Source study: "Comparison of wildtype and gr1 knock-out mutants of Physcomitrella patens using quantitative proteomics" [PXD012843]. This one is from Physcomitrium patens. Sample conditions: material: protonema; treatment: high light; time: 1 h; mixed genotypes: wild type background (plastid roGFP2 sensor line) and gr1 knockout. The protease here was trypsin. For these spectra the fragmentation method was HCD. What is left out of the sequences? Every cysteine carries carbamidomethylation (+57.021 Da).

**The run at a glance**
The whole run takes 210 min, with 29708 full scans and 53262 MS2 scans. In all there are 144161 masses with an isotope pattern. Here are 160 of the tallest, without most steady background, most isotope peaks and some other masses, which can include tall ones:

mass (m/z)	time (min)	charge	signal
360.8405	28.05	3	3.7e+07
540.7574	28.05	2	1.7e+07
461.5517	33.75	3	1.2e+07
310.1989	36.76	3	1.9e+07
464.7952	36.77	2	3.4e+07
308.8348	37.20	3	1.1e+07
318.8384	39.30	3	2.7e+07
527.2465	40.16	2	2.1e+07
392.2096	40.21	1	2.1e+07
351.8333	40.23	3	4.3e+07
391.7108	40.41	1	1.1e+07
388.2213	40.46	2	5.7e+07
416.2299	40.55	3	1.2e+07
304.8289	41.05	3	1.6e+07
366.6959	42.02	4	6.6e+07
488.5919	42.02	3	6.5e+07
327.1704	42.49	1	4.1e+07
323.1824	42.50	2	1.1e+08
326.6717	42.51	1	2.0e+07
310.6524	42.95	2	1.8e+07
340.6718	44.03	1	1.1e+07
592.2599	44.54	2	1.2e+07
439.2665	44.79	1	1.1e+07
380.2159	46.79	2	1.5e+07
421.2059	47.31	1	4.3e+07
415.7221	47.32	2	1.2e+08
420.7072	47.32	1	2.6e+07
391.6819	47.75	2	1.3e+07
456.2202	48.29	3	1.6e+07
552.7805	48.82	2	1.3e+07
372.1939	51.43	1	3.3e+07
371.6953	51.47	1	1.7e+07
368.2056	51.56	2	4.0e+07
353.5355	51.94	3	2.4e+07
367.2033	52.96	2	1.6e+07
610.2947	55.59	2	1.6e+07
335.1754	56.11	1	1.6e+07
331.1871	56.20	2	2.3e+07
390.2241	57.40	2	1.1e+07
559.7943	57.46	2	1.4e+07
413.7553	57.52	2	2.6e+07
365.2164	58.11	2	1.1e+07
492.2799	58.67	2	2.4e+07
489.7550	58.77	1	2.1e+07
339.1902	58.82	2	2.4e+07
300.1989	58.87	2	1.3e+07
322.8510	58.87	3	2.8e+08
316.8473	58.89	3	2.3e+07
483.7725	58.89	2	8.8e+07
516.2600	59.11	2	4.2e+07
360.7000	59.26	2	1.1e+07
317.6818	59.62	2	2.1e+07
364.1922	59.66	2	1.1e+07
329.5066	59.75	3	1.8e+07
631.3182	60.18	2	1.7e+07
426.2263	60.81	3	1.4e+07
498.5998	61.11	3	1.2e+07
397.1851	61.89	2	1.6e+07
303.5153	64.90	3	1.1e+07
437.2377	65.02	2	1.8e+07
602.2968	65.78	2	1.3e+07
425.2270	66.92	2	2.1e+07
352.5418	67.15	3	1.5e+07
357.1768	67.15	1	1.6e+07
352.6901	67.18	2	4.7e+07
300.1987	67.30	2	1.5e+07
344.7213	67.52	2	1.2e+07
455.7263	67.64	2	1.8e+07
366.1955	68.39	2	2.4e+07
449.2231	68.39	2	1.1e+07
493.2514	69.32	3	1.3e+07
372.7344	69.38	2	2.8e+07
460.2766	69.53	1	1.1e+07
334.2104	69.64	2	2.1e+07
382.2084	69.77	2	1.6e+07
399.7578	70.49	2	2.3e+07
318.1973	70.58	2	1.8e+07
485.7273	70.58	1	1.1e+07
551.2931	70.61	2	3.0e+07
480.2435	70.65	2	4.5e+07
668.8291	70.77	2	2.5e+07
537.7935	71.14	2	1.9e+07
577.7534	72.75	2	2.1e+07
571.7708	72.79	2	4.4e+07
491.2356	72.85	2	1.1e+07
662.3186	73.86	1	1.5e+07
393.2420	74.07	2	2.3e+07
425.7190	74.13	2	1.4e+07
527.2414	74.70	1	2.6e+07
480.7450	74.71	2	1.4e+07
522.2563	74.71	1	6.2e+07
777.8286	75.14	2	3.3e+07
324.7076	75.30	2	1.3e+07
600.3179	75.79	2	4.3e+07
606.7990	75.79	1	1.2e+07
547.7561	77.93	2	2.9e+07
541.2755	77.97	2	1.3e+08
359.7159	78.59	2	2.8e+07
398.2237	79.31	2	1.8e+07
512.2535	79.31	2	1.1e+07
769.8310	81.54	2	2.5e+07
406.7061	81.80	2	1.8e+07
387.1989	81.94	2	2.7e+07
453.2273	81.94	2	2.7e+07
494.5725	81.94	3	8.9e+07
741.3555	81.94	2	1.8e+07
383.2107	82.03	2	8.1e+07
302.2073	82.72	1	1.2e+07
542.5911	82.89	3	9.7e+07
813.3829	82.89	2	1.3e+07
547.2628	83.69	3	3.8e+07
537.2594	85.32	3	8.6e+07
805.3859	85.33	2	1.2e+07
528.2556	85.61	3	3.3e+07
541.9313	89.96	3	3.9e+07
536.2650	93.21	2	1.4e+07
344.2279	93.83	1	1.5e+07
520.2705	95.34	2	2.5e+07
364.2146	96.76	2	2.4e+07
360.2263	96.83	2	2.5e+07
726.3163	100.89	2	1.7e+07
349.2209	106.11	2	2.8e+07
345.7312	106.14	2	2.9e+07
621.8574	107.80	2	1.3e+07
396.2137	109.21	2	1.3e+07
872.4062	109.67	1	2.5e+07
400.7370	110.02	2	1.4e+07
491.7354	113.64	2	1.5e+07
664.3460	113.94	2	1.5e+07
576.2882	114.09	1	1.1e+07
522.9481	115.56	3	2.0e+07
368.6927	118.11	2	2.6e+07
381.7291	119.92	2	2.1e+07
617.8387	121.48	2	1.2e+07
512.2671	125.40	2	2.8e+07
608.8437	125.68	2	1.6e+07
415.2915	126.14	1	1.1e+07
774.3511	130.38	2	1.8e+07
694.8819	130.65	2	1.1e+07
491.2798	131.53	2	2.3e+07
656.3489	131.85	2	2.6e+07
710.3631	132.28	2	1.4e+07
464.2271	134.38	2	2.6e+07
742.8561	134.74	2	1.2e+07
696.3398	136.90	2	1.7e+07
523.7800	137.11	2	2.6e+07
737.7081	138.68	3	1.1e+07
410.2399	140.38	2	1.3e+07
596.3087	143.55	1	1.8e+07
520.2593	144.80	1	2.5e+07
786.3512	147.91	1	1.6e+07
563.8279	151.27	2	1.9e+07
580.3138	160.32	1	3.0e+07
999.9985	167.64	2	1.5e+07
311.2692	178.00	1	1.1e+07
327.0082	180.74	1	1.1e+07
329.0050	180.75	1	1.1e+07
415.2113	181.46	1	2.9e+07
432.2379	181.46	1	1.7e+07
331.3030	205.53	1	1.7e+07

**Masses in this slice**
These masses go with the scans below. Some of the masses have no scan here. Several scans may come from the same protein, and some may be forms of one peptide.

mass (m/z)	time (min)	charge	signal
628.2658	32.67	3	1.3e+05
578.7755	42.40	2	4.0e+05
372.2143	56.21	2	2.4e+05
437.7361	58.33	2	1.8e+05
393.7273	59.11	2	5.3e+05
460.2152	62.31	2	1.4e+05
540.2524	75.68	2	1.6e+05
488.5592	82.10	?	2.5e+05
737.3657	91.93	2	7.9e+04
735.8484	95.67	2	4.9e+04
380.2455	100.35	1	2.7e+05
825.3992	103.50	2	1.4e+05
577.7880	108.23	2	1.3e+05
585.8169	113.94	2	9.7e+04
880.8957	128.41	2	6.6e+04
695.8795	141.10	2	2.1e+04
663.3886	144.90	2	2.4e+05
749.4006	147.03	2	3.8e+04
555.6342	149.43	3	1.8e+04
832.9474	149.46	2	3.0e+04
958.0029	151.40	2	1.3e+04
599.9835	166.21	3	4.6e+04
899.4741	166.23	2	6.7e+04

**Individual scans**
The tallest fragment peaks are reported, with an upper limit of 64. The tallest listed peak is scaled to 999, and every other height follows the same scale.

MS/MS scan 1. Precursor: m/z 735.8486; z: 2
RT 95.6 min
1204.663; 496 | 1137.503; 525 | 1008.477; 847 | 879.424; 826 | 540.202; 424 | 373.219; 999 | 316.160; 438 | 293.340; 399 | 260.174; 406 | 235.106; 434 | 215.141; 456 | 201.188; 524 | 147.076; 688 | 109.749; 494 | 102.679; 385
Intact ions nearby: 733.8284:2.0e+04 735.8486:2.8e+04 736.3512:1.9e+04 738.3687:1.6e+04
Leading candidate: FSVEEQGSYAPTR (good)
Source protein: Uncharacterized protein (LOC112273344, A9T954)
Annotation: 235.106 (b2) | 316.160 (b3-H2O) | 373.219 (y3) | 879.424 (y8) | 1008.477 (y9) | 1137.503 (y10)

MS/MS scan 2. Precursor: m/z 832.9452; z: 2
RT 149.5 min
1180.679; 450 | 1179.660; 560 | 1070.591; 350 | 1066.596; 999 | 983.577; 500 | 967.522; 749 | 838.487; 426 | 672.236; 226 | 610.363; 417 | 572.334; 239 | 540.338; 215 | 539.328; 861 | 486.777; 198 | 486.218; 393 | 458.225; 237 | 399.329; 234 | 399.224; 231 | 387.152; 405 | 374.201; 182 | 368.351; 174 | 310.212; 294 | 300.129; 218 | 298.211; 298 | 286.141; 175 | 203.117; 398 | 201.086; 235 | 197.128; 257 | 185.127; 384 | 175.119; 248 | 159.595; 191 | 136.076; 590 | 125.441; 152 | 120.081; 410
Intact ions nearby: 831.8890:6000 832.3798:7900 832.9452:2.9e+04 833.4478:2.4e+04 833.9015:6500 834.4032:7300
Leading candidate: AEGEVIVEDIAPGPLR (firm)
Source protein: Coatomer subunit delta (LOC112273476, A0A2K1IVG4)
Annotation: 175.119 (y1) | 185.127 (internal IA) | 201.086 (b2) | 286.141 (internal GEV) | 387.152 (b4) | 399.224 (internal GEVI) | 458.225 (a5) | 486.218 (b5) | 539.328 (y5) | 610.363 (y6) | 838.487 (y8) | 967.522 (y9) | 1066.596 (y10) | 1179.660 (y11)

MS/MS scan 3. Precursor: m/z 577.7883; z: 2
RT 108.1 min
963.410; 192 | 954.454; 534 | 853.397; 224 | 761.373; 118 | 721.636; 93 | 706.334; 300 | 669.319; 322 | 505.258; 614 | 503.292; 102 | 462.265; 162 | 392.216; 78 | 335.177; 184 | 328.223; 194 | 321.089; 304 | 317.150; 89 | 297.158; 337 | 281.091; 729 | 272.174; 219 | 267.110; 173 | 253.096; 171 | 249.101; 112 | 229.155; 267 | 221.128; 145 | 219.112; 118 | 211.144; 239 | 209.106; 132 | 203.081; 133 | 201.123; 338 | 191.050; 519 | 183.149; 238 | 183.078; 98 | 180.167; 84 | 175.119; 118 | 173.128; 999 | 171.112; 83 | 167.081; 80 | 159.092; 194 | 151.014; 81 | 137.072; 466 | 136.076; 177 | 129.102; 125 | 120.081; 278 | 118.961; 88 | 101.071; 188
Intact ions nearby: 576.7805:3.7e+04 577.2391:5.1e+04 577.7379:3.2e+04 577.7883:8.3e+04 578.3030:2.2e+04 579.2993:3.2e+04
Leading candidate: TVTFEDLSSR (firm)
Source protein: Phospho-2-dehydro-3-deoxyheptonate aldolase (LOC112291063, A0A2K1JHV8)
Annotation: 120.081 (Imm-F) | 173.128 (a2) | 175.119 (y1) | 201.123 (b2) | 462.265 (y4) | 706.334 (y6) | 853.397 (y7) | 954.454 (y8)

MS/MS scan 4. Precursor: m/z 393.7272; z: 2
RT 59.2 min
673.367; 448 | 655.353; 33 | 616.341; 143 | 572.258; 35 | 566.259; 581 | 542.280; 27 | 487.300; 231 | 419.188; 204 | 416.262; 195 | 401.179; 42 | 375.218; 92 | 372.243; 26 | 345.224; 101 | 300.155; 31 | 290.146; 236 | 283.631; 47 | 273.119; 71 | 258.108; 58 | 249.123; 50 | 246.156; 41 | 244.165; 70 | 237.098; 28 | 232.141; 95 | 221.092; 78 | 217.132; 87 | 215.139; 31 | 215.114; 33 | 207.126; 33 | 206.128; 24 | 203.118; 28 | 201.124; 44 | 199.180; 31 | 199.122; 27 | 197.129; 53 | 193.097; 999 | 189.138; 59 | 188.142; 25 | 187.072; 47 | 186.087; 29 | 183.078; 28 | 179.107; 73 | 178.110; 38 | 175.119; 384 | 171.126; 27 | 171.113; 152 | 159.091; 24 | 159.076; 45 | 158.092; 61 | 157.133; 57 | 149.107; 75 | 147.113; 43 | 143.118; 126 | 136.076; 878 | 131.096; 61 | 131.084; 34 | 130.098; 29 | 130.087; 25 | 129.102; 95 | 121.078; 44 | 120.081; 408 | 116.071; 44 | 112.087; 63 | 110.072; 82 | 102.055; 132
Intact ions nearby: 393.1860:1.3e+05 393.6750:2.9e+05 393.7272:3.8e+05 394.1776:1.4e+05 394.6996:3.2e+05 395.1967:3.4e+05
Leading candidate: LGEAALGR (firm)
Source protein: Phospho-2-dehydro-3-deoxyheptonate aldolase (LOC112291063, A0A2K1JHV8)
Annotation: 102.055 (Imm-E) | 112.087 (Imm-R-NH3) | 143.118 (a2) | 158.092 (y1-NH3) | 171.113 (b2) | 175.119 (y1) | 215.114 (y2-NH3) | 232.141 (y2) | 258.108 (internal GEA) | 300.155 (b3) | 345.224 (y3) | 416.262 (y4) | 487.300 (y5) | 616.341 (y6) | 655.353 (y7-H2O) | 673.367 (y7)

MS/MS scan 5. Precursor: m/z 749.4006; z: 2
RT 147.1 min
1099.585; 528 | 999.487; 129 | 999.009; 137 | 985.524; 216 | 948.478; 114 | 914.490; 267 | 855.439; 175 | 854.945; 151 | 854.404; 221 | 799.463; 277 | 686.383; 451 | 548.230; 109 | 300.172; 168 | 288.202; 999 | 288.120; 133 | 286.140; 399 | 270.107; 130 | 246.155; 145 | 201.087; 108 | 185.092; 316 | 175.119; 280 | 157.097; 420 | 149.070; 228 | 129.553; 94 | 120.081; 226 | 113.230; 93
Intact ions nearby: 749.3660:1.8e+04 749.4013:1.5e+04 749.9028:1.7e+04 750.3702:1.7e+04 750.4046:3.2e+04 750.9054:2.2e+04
Leading candidate: GDIINADLPTLEAR (firm)
Source protein: a variant or close relative of Phospho-2-dehydro-3-deoxyheptonate aldolase (LOC112291063, A0A2K1JHV8)
Annotation: 175.119 (y1) | 246.155 (y2) | 286.140 (b3) | 686.383 (y6) | 799.463 (y7) | 914.490 (y8) | 985.524 (y9) | 1099.585 (y10)

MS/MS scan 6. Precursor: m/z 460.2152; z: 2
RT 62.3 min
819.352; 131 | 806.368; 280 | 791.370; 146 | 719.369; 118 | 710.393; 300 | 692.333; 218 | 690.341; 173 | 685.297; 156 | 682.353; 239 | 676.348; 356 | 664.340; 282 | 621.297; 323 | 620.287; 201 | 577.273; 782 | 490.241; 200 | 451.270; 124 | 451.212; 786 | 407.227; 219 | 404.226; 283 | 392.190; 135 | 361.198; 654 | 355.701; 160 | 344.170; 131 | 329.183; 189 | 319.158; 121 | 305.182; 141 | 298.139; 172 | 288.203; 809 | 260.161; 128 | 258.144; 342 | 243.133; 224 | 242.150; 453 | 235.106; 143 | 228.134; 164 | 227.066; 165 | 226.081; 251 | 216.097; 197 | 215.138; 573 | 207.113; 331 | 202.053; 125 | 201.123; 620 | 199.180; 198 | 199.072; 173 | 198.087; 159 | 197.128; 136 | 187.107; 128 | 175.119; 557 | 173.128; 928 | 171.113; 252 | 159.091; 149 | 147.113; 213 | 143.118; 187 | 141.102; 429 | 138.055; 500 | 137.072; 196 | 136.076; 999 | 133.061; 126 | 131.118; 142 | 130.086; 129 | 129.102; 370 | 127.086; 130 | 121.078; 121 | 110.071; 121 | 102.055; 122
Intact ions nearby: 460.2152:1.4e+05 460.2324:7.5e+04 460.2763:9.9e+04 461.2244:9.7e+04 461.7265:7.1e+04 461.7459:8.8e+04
Leading candidate: QDVSEWR (firm)
Source protein: Probable ATP-dependent 6-phosphofructokinase (LOC112274296, A9T573)
Annotation: 102.055 (Imm-E) | 159.091 (Imm-W) | 175.119 (y1) | 216.097 (a2) | 226.081 (b2-H2O) | 227.066 (b2-NH3) | 344.170 (y2-NH3) | 361.198 (y2) | 451.212 (precursor-H2O^2) | 490.241 (y3) | 577.273 (y4) | 676.348 (y5) | 791.370 (y6)

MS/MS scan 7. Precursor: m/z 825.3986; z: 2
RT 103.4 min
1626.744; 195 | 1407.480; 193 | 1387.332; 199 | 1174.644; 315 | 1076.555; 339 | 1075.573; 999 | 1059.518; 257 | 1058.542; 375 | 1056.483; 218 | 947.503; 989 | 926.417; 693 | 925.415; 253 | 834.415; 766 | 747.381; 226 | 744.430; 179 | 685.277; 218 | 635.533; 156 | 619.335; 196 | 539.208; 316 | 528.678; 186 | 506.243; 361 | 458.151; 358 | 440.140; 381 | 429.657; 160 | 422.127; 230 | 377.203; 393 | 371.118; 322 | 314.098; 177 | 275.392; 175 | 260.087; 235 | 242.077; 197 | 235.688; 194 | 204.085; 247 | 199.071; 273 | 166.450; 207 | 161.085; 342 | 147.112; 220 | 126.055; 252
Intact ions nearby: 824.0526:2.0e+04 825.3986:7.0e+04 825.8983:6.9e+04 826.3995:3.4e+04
Leading candidate: ESDGSVQLSQIETEK (firm)
Source protein: Probable ATP-dependent 6-phosphofructokinase (LOC112274296, A9T573)
Annotation: 147.112 (y1) | 199.071 (b2-H2O) | 242.077 (internal SDG-H2O) | 260.087 (internal SDG) | 314.098 (b3-H2O) | 371.118 (b4-H2O) | 377.203 (y3) | 458.151 (b5-H2O) | 506.243 (y4) | 619.335 (y5) | 685.277 (b7-H2O) | 747.381 (y6) | 834.415 (y7) | 947.503 (y8) | 1058.542 (y9-NH3) | 1075.573 (y9) | 1174.644 (y10)

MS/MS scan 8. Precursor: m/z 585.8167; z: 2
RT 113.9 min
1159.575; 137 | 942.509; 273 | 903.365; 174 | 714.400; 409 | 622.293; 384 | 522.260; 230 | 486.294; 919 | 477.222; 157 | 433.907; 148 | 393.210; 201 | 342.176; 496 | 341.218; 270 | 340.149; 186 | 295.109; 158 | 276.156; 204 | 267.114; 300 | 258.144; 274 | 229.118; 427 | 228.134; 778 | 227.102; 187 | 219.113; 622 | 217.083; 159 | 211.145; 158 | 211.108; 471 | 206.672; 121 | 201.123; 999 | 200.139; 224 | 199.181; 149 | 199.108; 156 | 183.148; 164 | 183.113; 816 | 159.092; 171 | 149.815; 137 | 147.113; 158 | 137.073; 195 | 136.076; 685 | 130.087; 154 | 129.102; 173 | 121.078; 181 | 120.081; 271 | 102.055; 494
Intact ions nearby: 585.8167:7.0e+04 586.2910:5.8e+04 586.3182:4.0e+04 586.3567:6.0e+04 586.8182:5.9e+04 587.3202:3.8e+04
Leading candidate: EVEVEVPIEK (good)
Source protein: 3-hydroxyacyl-[acyl-carrier-protein] dehydratase (LOC112276234, A0A7I4CD25)
Annotation: 102.055 (a1) | 129.102 (y1-H2O) | 130.087 (y1-NH3) | 147.113 (y1) | 201.123 (a2) | 211.108 (b2-H2O) | 229.118 (b2) | 258.144 (y2-H2O) | 276.156 (y2) | 340.149 (b3-H2O) | 486.294 (y4) | 714.400 (y6) | 942.509 (y8)

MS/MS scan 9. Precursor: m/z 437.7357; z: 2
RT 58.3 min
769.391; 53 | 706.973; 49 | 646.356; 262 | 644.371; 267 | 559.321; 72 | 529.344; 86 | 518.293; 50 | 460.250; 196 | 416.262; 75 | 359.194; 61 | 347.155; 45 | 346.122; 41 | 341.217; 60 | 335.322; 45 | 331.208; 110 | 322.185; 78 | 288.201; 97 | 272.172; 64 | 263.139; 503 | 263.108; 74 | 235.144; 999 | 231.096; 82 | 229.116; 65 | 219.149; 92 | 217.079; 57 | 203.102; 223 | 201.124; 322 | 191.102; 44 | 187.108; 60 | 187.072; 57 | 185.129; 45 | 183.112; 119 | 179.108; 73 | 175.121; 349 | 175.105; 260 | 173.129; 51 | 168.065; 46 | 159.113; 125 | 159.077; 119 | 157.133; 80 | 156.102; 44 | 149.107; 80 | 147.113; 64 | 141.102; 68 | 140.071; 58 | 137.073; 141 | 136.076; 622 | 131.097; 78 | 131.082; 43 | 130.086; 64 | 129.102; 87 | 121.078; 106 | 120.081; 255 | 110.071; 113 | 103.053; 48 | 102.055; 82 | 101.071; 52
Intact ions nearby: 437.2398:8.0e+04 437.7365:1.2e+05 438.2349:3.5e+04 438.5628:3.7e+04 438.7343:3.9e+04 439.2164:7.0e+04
Leading candidate: TEDLIQR (fair); alternatively TEVELQR (speculative)
Source protein: ABC transporter domain-containing protein (LOC112278856, A0A2K1L2M4), if the peptide is right
Annotation, taking the likeliest candidate: 101.071 (Imm-Q) | 102.055 (Imm-E) | 175.121 (y1) | 203.102 (a2) | 231.096 (b2) | 346.122 (b3) | 416.262 (y3) | 529.344 (y4) | 644.371 (y5)

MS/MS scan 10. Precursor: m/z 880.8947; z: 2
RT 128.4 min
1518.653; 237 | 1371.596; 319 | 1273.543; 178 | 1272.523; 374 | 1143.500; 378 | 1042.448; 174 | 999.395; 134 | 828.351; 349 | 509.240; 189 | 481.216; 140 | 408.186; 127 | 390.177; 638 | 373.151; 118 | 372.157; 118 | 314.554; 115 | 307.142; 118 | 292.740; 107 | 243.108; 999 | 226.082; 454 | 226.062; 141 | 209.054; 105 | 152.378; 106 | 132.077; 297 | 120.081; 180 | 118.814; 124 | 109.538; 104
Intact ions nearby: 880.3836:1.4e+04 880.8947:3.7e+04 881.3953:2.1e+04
Leading candidate: NQFVETDVGFDTTCK (firm)
Source protein: Probable ATP-dependent 6-phosphofructokinase (LOC112274296, A9T573)
Annotation: 120.081 (Imm-F) | 226.082 (b2-NH3) | 243.108 (b2) | 307.142 (y2) | 373.151 (b3-NH3) | 390.177 (b3) | 408.186 (y3) | 509.240 (y4) | 828.351 (y7) | 1042.448 (y9) | 1143.500 (y10) | 1272.523 (y11) | 1371.596 (y12) | 1518.653 (y13)

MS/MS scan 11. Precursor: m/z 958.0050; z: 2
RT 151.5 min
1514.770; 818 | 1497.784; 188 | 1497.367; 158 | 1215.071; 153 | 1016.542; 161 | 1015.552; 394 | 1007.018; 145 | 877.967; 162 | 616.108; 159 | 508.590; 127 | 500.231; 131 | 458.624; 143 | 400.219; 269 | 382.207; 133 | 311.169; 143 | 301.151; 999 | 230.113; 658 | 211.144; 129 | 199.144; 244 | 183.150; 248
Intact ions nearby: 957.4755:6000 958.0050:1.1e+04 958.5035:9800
Leading candidate: SAAAVPISSDPIMIGVEEK isolated at M+1 (tentative)
Source protein: Coatomer subunit delta (LOC112273476, A0A2K1IVG4), if the peptide is right
Annotation: 183.150 (internal PI-CO) | 211.144 (internal PI) | 230.113 (b3) | 301.151 (b4) | 382.207 (b5-H2O) | 400.219 (b5) | 500.231 (internal PISSD) | 1015.552 (y9) | 1514.770 (y14)

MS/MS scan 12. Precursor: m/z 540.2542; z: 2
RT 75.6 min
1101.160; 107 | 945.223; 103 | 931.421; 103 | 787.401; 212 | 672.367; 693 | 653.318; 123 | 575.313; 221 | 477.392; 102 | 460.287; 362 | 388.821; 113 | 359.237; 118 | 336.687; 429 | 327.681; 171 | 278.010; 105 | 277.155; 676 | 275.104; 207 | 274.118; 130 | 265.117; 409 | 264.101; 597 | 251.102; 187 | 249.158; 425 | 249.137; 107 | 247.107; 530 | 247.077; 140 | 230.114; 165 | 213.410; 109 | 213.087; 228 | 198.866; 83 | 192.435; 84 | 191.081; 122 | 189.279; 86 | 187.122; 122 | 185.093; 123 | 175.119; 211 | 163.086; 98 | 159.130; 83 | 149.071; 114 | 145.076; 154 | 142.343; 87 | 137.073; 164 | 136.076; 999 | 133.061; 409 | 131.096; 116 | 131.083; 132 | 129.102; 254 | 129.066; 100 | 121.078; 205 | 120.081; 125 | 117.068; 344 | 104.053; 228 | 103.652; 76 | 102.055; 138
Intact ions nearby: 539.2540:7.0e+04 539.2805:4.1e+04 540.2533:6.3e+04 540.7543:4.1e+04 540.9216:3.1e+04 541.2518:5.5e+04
Leading candidate: EYDPDTAIR (firm)
Source protein: a variant or close relative of Ribosomal protein (LOC112276879, A0A2K1IG67)
Annotation: 102.055 (a1) | 136.076 (Imm-Y) | 175.119 (y1) | 265.117 (a2) | 275.104 (b2-H2O) | 327.681 (y6-H2O^2) | 336.687 (y6^2) | 359.237 (y3) | 460.287 (y4) | 575.313 (y5) | 672.367 (y6) | 787.401 (y7)

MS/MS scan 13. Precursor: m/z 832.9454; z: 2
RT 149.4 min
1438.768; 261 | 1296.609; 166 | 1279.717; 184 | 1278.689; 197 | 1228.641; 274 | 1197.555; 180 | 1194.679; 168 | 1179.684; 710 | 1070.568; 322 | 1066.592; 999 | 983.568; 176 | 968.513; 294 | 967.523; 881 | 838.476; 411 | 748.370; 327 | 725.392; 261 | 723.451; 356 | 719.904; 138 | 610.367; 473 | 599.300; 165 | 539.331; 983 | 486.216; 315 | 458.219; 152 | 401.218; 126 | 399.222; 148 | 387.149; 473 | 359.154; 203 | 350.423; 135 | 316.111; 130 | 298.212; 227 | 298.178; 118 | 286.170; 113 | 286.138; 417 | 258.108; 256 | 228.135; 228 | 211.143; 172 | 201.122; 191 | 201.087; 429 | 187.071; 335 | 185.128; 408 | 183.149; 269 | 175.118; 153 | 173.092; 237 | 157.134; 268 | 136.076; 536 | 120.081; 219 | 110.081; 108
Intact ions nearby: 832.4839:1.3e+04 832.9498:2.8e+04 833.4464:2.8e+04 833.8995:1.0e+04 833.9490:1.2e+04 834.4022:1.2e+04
The same precursor as scan 2 and at about the same time. Recurring here: that scan's b5, y1, y5, y6, y8, y9, y10 and y11.
Leading candidate: AEGEVIVEDIAPGPLR (firm)
Source protein: Coatomer subunit delta (LOC112273476, A0A2K1IVG4)
Annotation: 157.134 (internal IA-CO) | 173.092 (a2) | 175.118 (y1) | 183.149 (internal PL-CO) | 185.128 (internal IA) | 187.071 (internal EG) | 201.087 (b2) | 211.143 (internal PL) | 258.108 (b3) | 286.138 (internal GEV) | 316.111 (internal EGE) | 359.154 (a4) | 387.149 (b4) | 399.222 (internal GEVI) | 486.216 (b5) | 539.331 (y5) | 599.300 (b6) | 610.367 (y6) | 723.451 (y7) | 838.476 (y8) | 967.523 (y9) | 1066.592 (y10) | 1179.684 (y11)

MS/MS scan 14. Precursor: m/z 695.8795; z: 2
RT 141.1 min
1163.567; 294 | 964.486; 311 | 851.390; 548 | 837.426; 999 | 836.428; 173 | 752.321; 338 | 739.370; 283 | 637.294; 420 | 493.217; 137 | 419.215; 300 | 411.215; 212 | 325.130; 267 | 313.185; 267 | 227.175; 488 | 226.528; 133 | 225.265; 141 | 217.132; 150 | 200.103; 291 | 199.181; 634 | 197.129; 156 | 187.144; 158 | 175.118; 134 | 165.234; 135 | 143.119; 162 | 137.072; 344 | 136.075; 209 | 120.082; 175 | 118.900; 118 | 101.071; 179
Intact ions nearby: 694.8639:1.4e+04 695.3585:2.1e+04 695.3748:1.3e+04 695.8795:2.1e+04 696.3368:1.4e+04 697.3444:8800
Leading candidate: LLAQLVDTEMTR isolated at M+1 (firm)
Source protein: Probable ATP-dependent 6-phosphofructokinase (LOC112274296, A9T573)
Annotation: 101.071 (Imm-Q) | 175.118 (y1) | 199.181 (a2) | 227.175 (b2) | 313.185 (internal LAQ) | 637.294 (y5) | 752.321 (y6) | 851.390 (y7) | 1163.567 (y10)

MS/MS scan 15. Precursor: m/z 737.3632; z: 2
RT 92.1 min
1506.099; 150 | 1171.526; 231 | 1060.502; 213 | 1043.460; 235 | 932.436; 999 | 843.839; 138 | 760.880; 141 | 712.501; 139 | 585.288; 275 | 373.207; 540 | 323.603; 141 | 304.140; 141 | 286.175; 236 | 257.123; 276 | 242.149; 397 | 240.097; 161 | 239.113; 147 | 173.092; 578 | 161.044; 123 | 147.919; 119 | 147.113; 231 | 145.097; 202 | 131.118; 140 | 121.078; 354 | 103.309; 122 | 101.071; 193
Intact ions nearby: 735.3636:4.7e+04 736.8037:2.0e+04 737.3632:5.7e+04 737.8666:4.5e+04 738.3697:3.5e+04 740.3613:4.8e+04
Leading candidate: TALQQPSYPDPEK (firm)
Source protein: Phospho-2-dehydro-3-deoxyheptonate aldolase (LOC112291063, A0A2K1JHV8)
Annotation: 101.071 (Imm-Q) | 145.097 (a2) | 147.113 (y1) | 173.092 (b2) | 242.149 (internal LQ) | 257.123 (internal QQ) | 286.175 (b3) | 373.207 (y3) | 585.288 (y5) | 932.436 (y8) | 1043.460 (y9-NH3) | 1060.502 (y9) | 1171.526 (y10-NH3)

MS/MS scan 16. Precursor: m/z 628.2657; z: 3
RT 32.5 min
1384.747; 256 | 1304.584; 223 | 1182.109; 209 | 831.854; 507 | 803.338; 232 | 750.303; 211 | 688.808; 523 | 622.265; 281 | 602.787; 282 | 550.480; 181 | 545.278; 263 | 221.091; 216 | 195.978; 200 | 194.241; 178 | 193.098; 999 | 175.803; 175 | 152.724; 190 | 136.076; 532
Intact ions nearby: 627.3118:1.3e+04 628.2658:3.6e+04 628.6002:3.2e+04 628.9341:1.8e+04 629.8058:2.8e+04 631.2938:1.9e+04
Leading candidate: GYGGGDGDSEEEGKGGAANR (good)
Source protein: Uncharacterized protein (LOC112278678, A0A2K1L860)
Annotation: 136.076 (Imm-Y) | 193.098 (a2) | 221.091 (b2) | 545.278 (y6) | 602.787 (y12^2) | 622.265 (precursor-H2O^3) | 688.808 (y14^2) | 803.338 (y17^2) | 831.854 (y18^2)

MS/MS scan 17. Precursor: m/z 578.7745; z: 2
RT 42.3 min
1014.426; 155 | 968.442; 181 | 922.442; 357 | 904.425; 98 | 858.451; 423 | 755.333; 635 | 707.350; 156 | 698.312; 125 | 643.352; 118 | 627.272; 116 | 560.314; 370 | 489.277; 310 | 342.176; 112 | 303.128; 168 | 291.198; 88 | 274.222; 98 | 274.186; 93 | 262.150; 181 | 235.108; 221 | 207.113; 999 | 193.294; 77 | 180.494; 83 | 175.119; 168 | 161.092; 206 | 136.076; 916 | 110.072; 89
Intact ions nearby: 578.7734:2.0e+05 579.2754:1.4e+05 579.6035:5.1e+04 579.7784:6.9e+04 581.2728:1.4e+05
Leading candidate: AYGGTM(ox)AGSAVR (firm)
Source protein: a variant or close relative of 60S ribosomal protein L34 (LOC112288306, A9S0K9)
Annotation: 136.076 (Imm-Y) | 175.119 (y1) | 207.113 (a2) | 235.108 (b2) | 274.186 (y2) | 489.277 (y5) | 560.314 (y6) | 643.352 (y7-CH4SO) | 707.350 (y7) | 904.425 (y10-H2O) | 922.442 (y10)

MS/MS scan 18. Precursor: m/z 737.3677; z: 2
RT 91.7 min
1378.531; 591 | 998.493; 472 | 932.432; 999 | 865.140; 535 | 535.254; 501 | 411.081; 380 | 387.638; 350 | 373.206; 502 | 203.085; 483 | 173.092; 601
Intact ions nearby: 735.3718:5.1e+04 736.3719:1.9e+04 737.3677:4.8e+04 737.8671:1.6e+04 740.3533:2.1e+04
Same precursor as scan 15 and at about the same time. The peaks in common include scan 15's b2, y3 and y8.
Leading candidate: TALQQPSYPDPEK (good)
Source protein: Phospho-2-dehydro-3-deoxyheptonate aldolase (LOC112291063, A0A2K1JHV8)
Annotation: 173.092 (b2) | 373.206 (y3) | 932.432 (y8)

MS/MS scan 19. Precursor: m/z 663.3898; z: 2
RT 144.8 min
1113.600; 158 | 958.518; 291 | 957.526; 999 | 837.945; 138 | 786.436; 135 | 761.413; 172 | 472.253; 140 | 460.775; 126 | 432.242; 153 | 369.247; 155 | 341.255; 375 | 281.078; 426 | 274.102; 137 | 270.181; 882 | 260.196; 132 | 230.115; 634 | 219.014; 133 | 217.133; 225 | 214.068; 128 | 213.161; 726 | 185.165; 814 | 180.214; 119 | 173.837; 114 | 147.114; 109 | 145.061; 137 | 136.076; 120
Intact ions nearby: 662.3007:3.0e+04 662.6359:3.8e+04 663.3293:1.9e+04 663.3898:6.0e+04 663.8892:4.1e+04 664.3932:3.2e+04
Leading candidate: VIGVPVTIDGDLK (firm)
Source protein: Probable ATP-dependent 6-phosphofructokinase (LOC112274296, A9T573)
Annotation: 147.114 (y1) | 185.165 (a2) | 213.161 (b2) | 260.196 (y2) | 270.181 (b3) | 341.255 (a4) | 369.247 (b4) | 432.242 (y4) | 761.413 (y7) | 957.526 (y9) | 1113.600 (y11)

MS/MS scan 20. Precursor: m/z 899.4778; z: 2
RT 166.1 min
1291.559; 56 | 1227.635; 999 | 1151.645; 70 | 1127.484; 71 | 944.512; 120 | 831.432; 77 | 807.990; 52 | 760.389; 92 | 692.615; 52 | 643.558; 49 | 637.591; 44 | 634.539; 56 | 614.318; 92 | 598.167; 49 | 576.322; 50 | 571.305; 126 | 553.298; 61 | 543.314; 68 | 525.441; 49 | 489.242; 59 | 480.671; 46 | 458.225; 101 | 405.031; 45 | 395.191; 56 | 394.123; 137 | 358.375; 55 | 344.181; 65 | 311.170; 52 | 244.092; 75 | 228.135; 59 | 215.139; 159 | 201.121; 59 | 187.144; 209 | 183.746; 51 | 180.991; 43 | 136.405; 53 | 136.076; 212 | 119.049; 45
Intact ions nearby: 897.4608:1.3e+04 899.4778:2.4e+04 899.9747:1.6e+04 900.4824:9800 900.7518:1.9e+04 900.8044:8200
Leading candidate: TLENLPADLASAIQEGR (good)
Source protein: Uncharacterized protein (LOC112278678, A0A2K1L860)
Annotation: 187.144 (a2) | 215.139 (b2) | 228.135 (internal NL) | 244.092 (internal EN) | 344.181 (b3) | 458.225 (b4) | 489.242 (y4) | 543.314 (a5) | 553.298 (b5-H2O) | 571.305 (b5) | 614.318 (y12^2) | 760.389 (y7) | 831.432 (y8) | 944.512 (y9) | 1227.635 (y12)

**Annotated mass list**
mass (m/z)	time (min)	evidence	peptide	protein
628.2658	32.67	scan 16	GYGGGDGDSEEEGKGGAANR	Uncharacterized protein (A0A2K1L860)
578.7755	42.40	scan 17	AYGGTM(ox)AGSAVR	a variant or close relative of 60S ribosomal protein L34 (A9S0K9)
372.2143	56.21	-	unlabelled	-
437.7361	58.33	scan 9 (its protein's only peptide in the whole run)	TEDLIQR (uncertain)	ABC transporter domain-containing protein (A0A2K1L2M4), if the peptide is right (rests on one peptide)
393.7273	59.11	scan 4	LGEAALGR	Phospho-2-dehydro-3-deoxyheptonate aldolase (A0A2K1JHV8)
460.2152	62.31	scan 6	QDVSEWR	Probable ATP-dependent 6-phosphofructokinase (A9T573)
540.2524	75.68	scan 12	EYDPDTAIR	a variant or close relative of Ribosomal protein (A0A2K1IG67)
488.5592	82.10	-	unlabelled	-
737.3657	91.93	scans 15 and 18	TALQQPSYPDPEK	Phospho-2-dehydro-3-deoxyheptonate aldolase (A0A2K1JHV8)
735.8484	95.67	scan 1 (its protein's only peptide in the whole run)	FSVEEQGSYAPTR	Uncharacterized protein (A9T954) (rests on one peptide)
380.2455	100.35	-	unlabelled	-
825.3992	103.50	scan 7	ESDGSVQLSQIETEK	Probable ATP-dependent 6-phosphofructokinase (A9T573)
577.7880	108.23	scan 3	TVTFEDLSSR	Phospho-2-dehydro-3-deoxyheptonate aldolase (A0A2K1JHV8)
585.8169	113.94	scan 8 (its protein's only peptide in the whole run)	EVEVEVPIEK	3-hydroxyacyl-[acyl-carrier-protein] dehydratase (A0A7I4CD25) (rests on one peptide)
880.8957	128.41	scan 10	NQFVETDVGFDTTCK	Probable ATP-dependent 6-phosphofructokinase (A9T573)
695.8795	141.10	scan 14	LLAQLVDTEMTR isolated at M+1	Probable ATP-dependent 6-phosphofructokinase (A9T573)
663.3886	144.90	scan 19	VIGVPVTIDGDLK	Probable ATP-dependent 6-phosphofructokinase (A9T573)
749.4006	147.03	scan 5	GDIINADLPTLEAR	a variant or close relative of Phospho-2-dehydro-3-deoxyheptonate aldolase (A0A2K1JHV8)
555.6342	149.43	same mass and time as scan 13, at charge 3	AEGEVIVEDIAPGPLR	Coatomer subunit delta (A0A2K1IVG4)
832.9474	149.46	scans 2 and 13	AEGEVIVEDIAPGPLR	Coatomer subunit delta (A0A2K1IVG4)
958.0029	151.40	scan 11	SAAAVPISSDPIMIGVEEK isolated at M+1 (uncertain)	Coatomer subunit delta (A0A2K1IVG4), if the peptide is right
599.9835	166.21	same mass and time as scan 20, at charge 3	TLENLPADLASAIQEGR	Uncharacterized protein (A0A2K1L860)
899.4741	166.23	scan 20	TLENLPADLASAIQEGR	Uncharacterized protein (A0A2K1L860)

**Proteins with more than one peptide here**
- Scans 3, 4, 5, 15 and 18: 4 peptides of Phospho-2-dehydro-3-deoxyheptonate aldolase (LOC112291063, A0A2K1JHV8) or of its close relatives.
- Scans 6, 7, 10, 14 and 19: 5 peptides of Probable ATP-dependent 6-phosphofructokinase (LOC112274296, A9T573). These scans cover residues 206-233, 379-405 and 468-474 of its 613 residues.
- Scans 16 and 20: 2 peptides of Uncharacterized protein (LOC112278678, A0A2K1L860). These scans cover residues 97-116 and 129-145 of its 425 residues.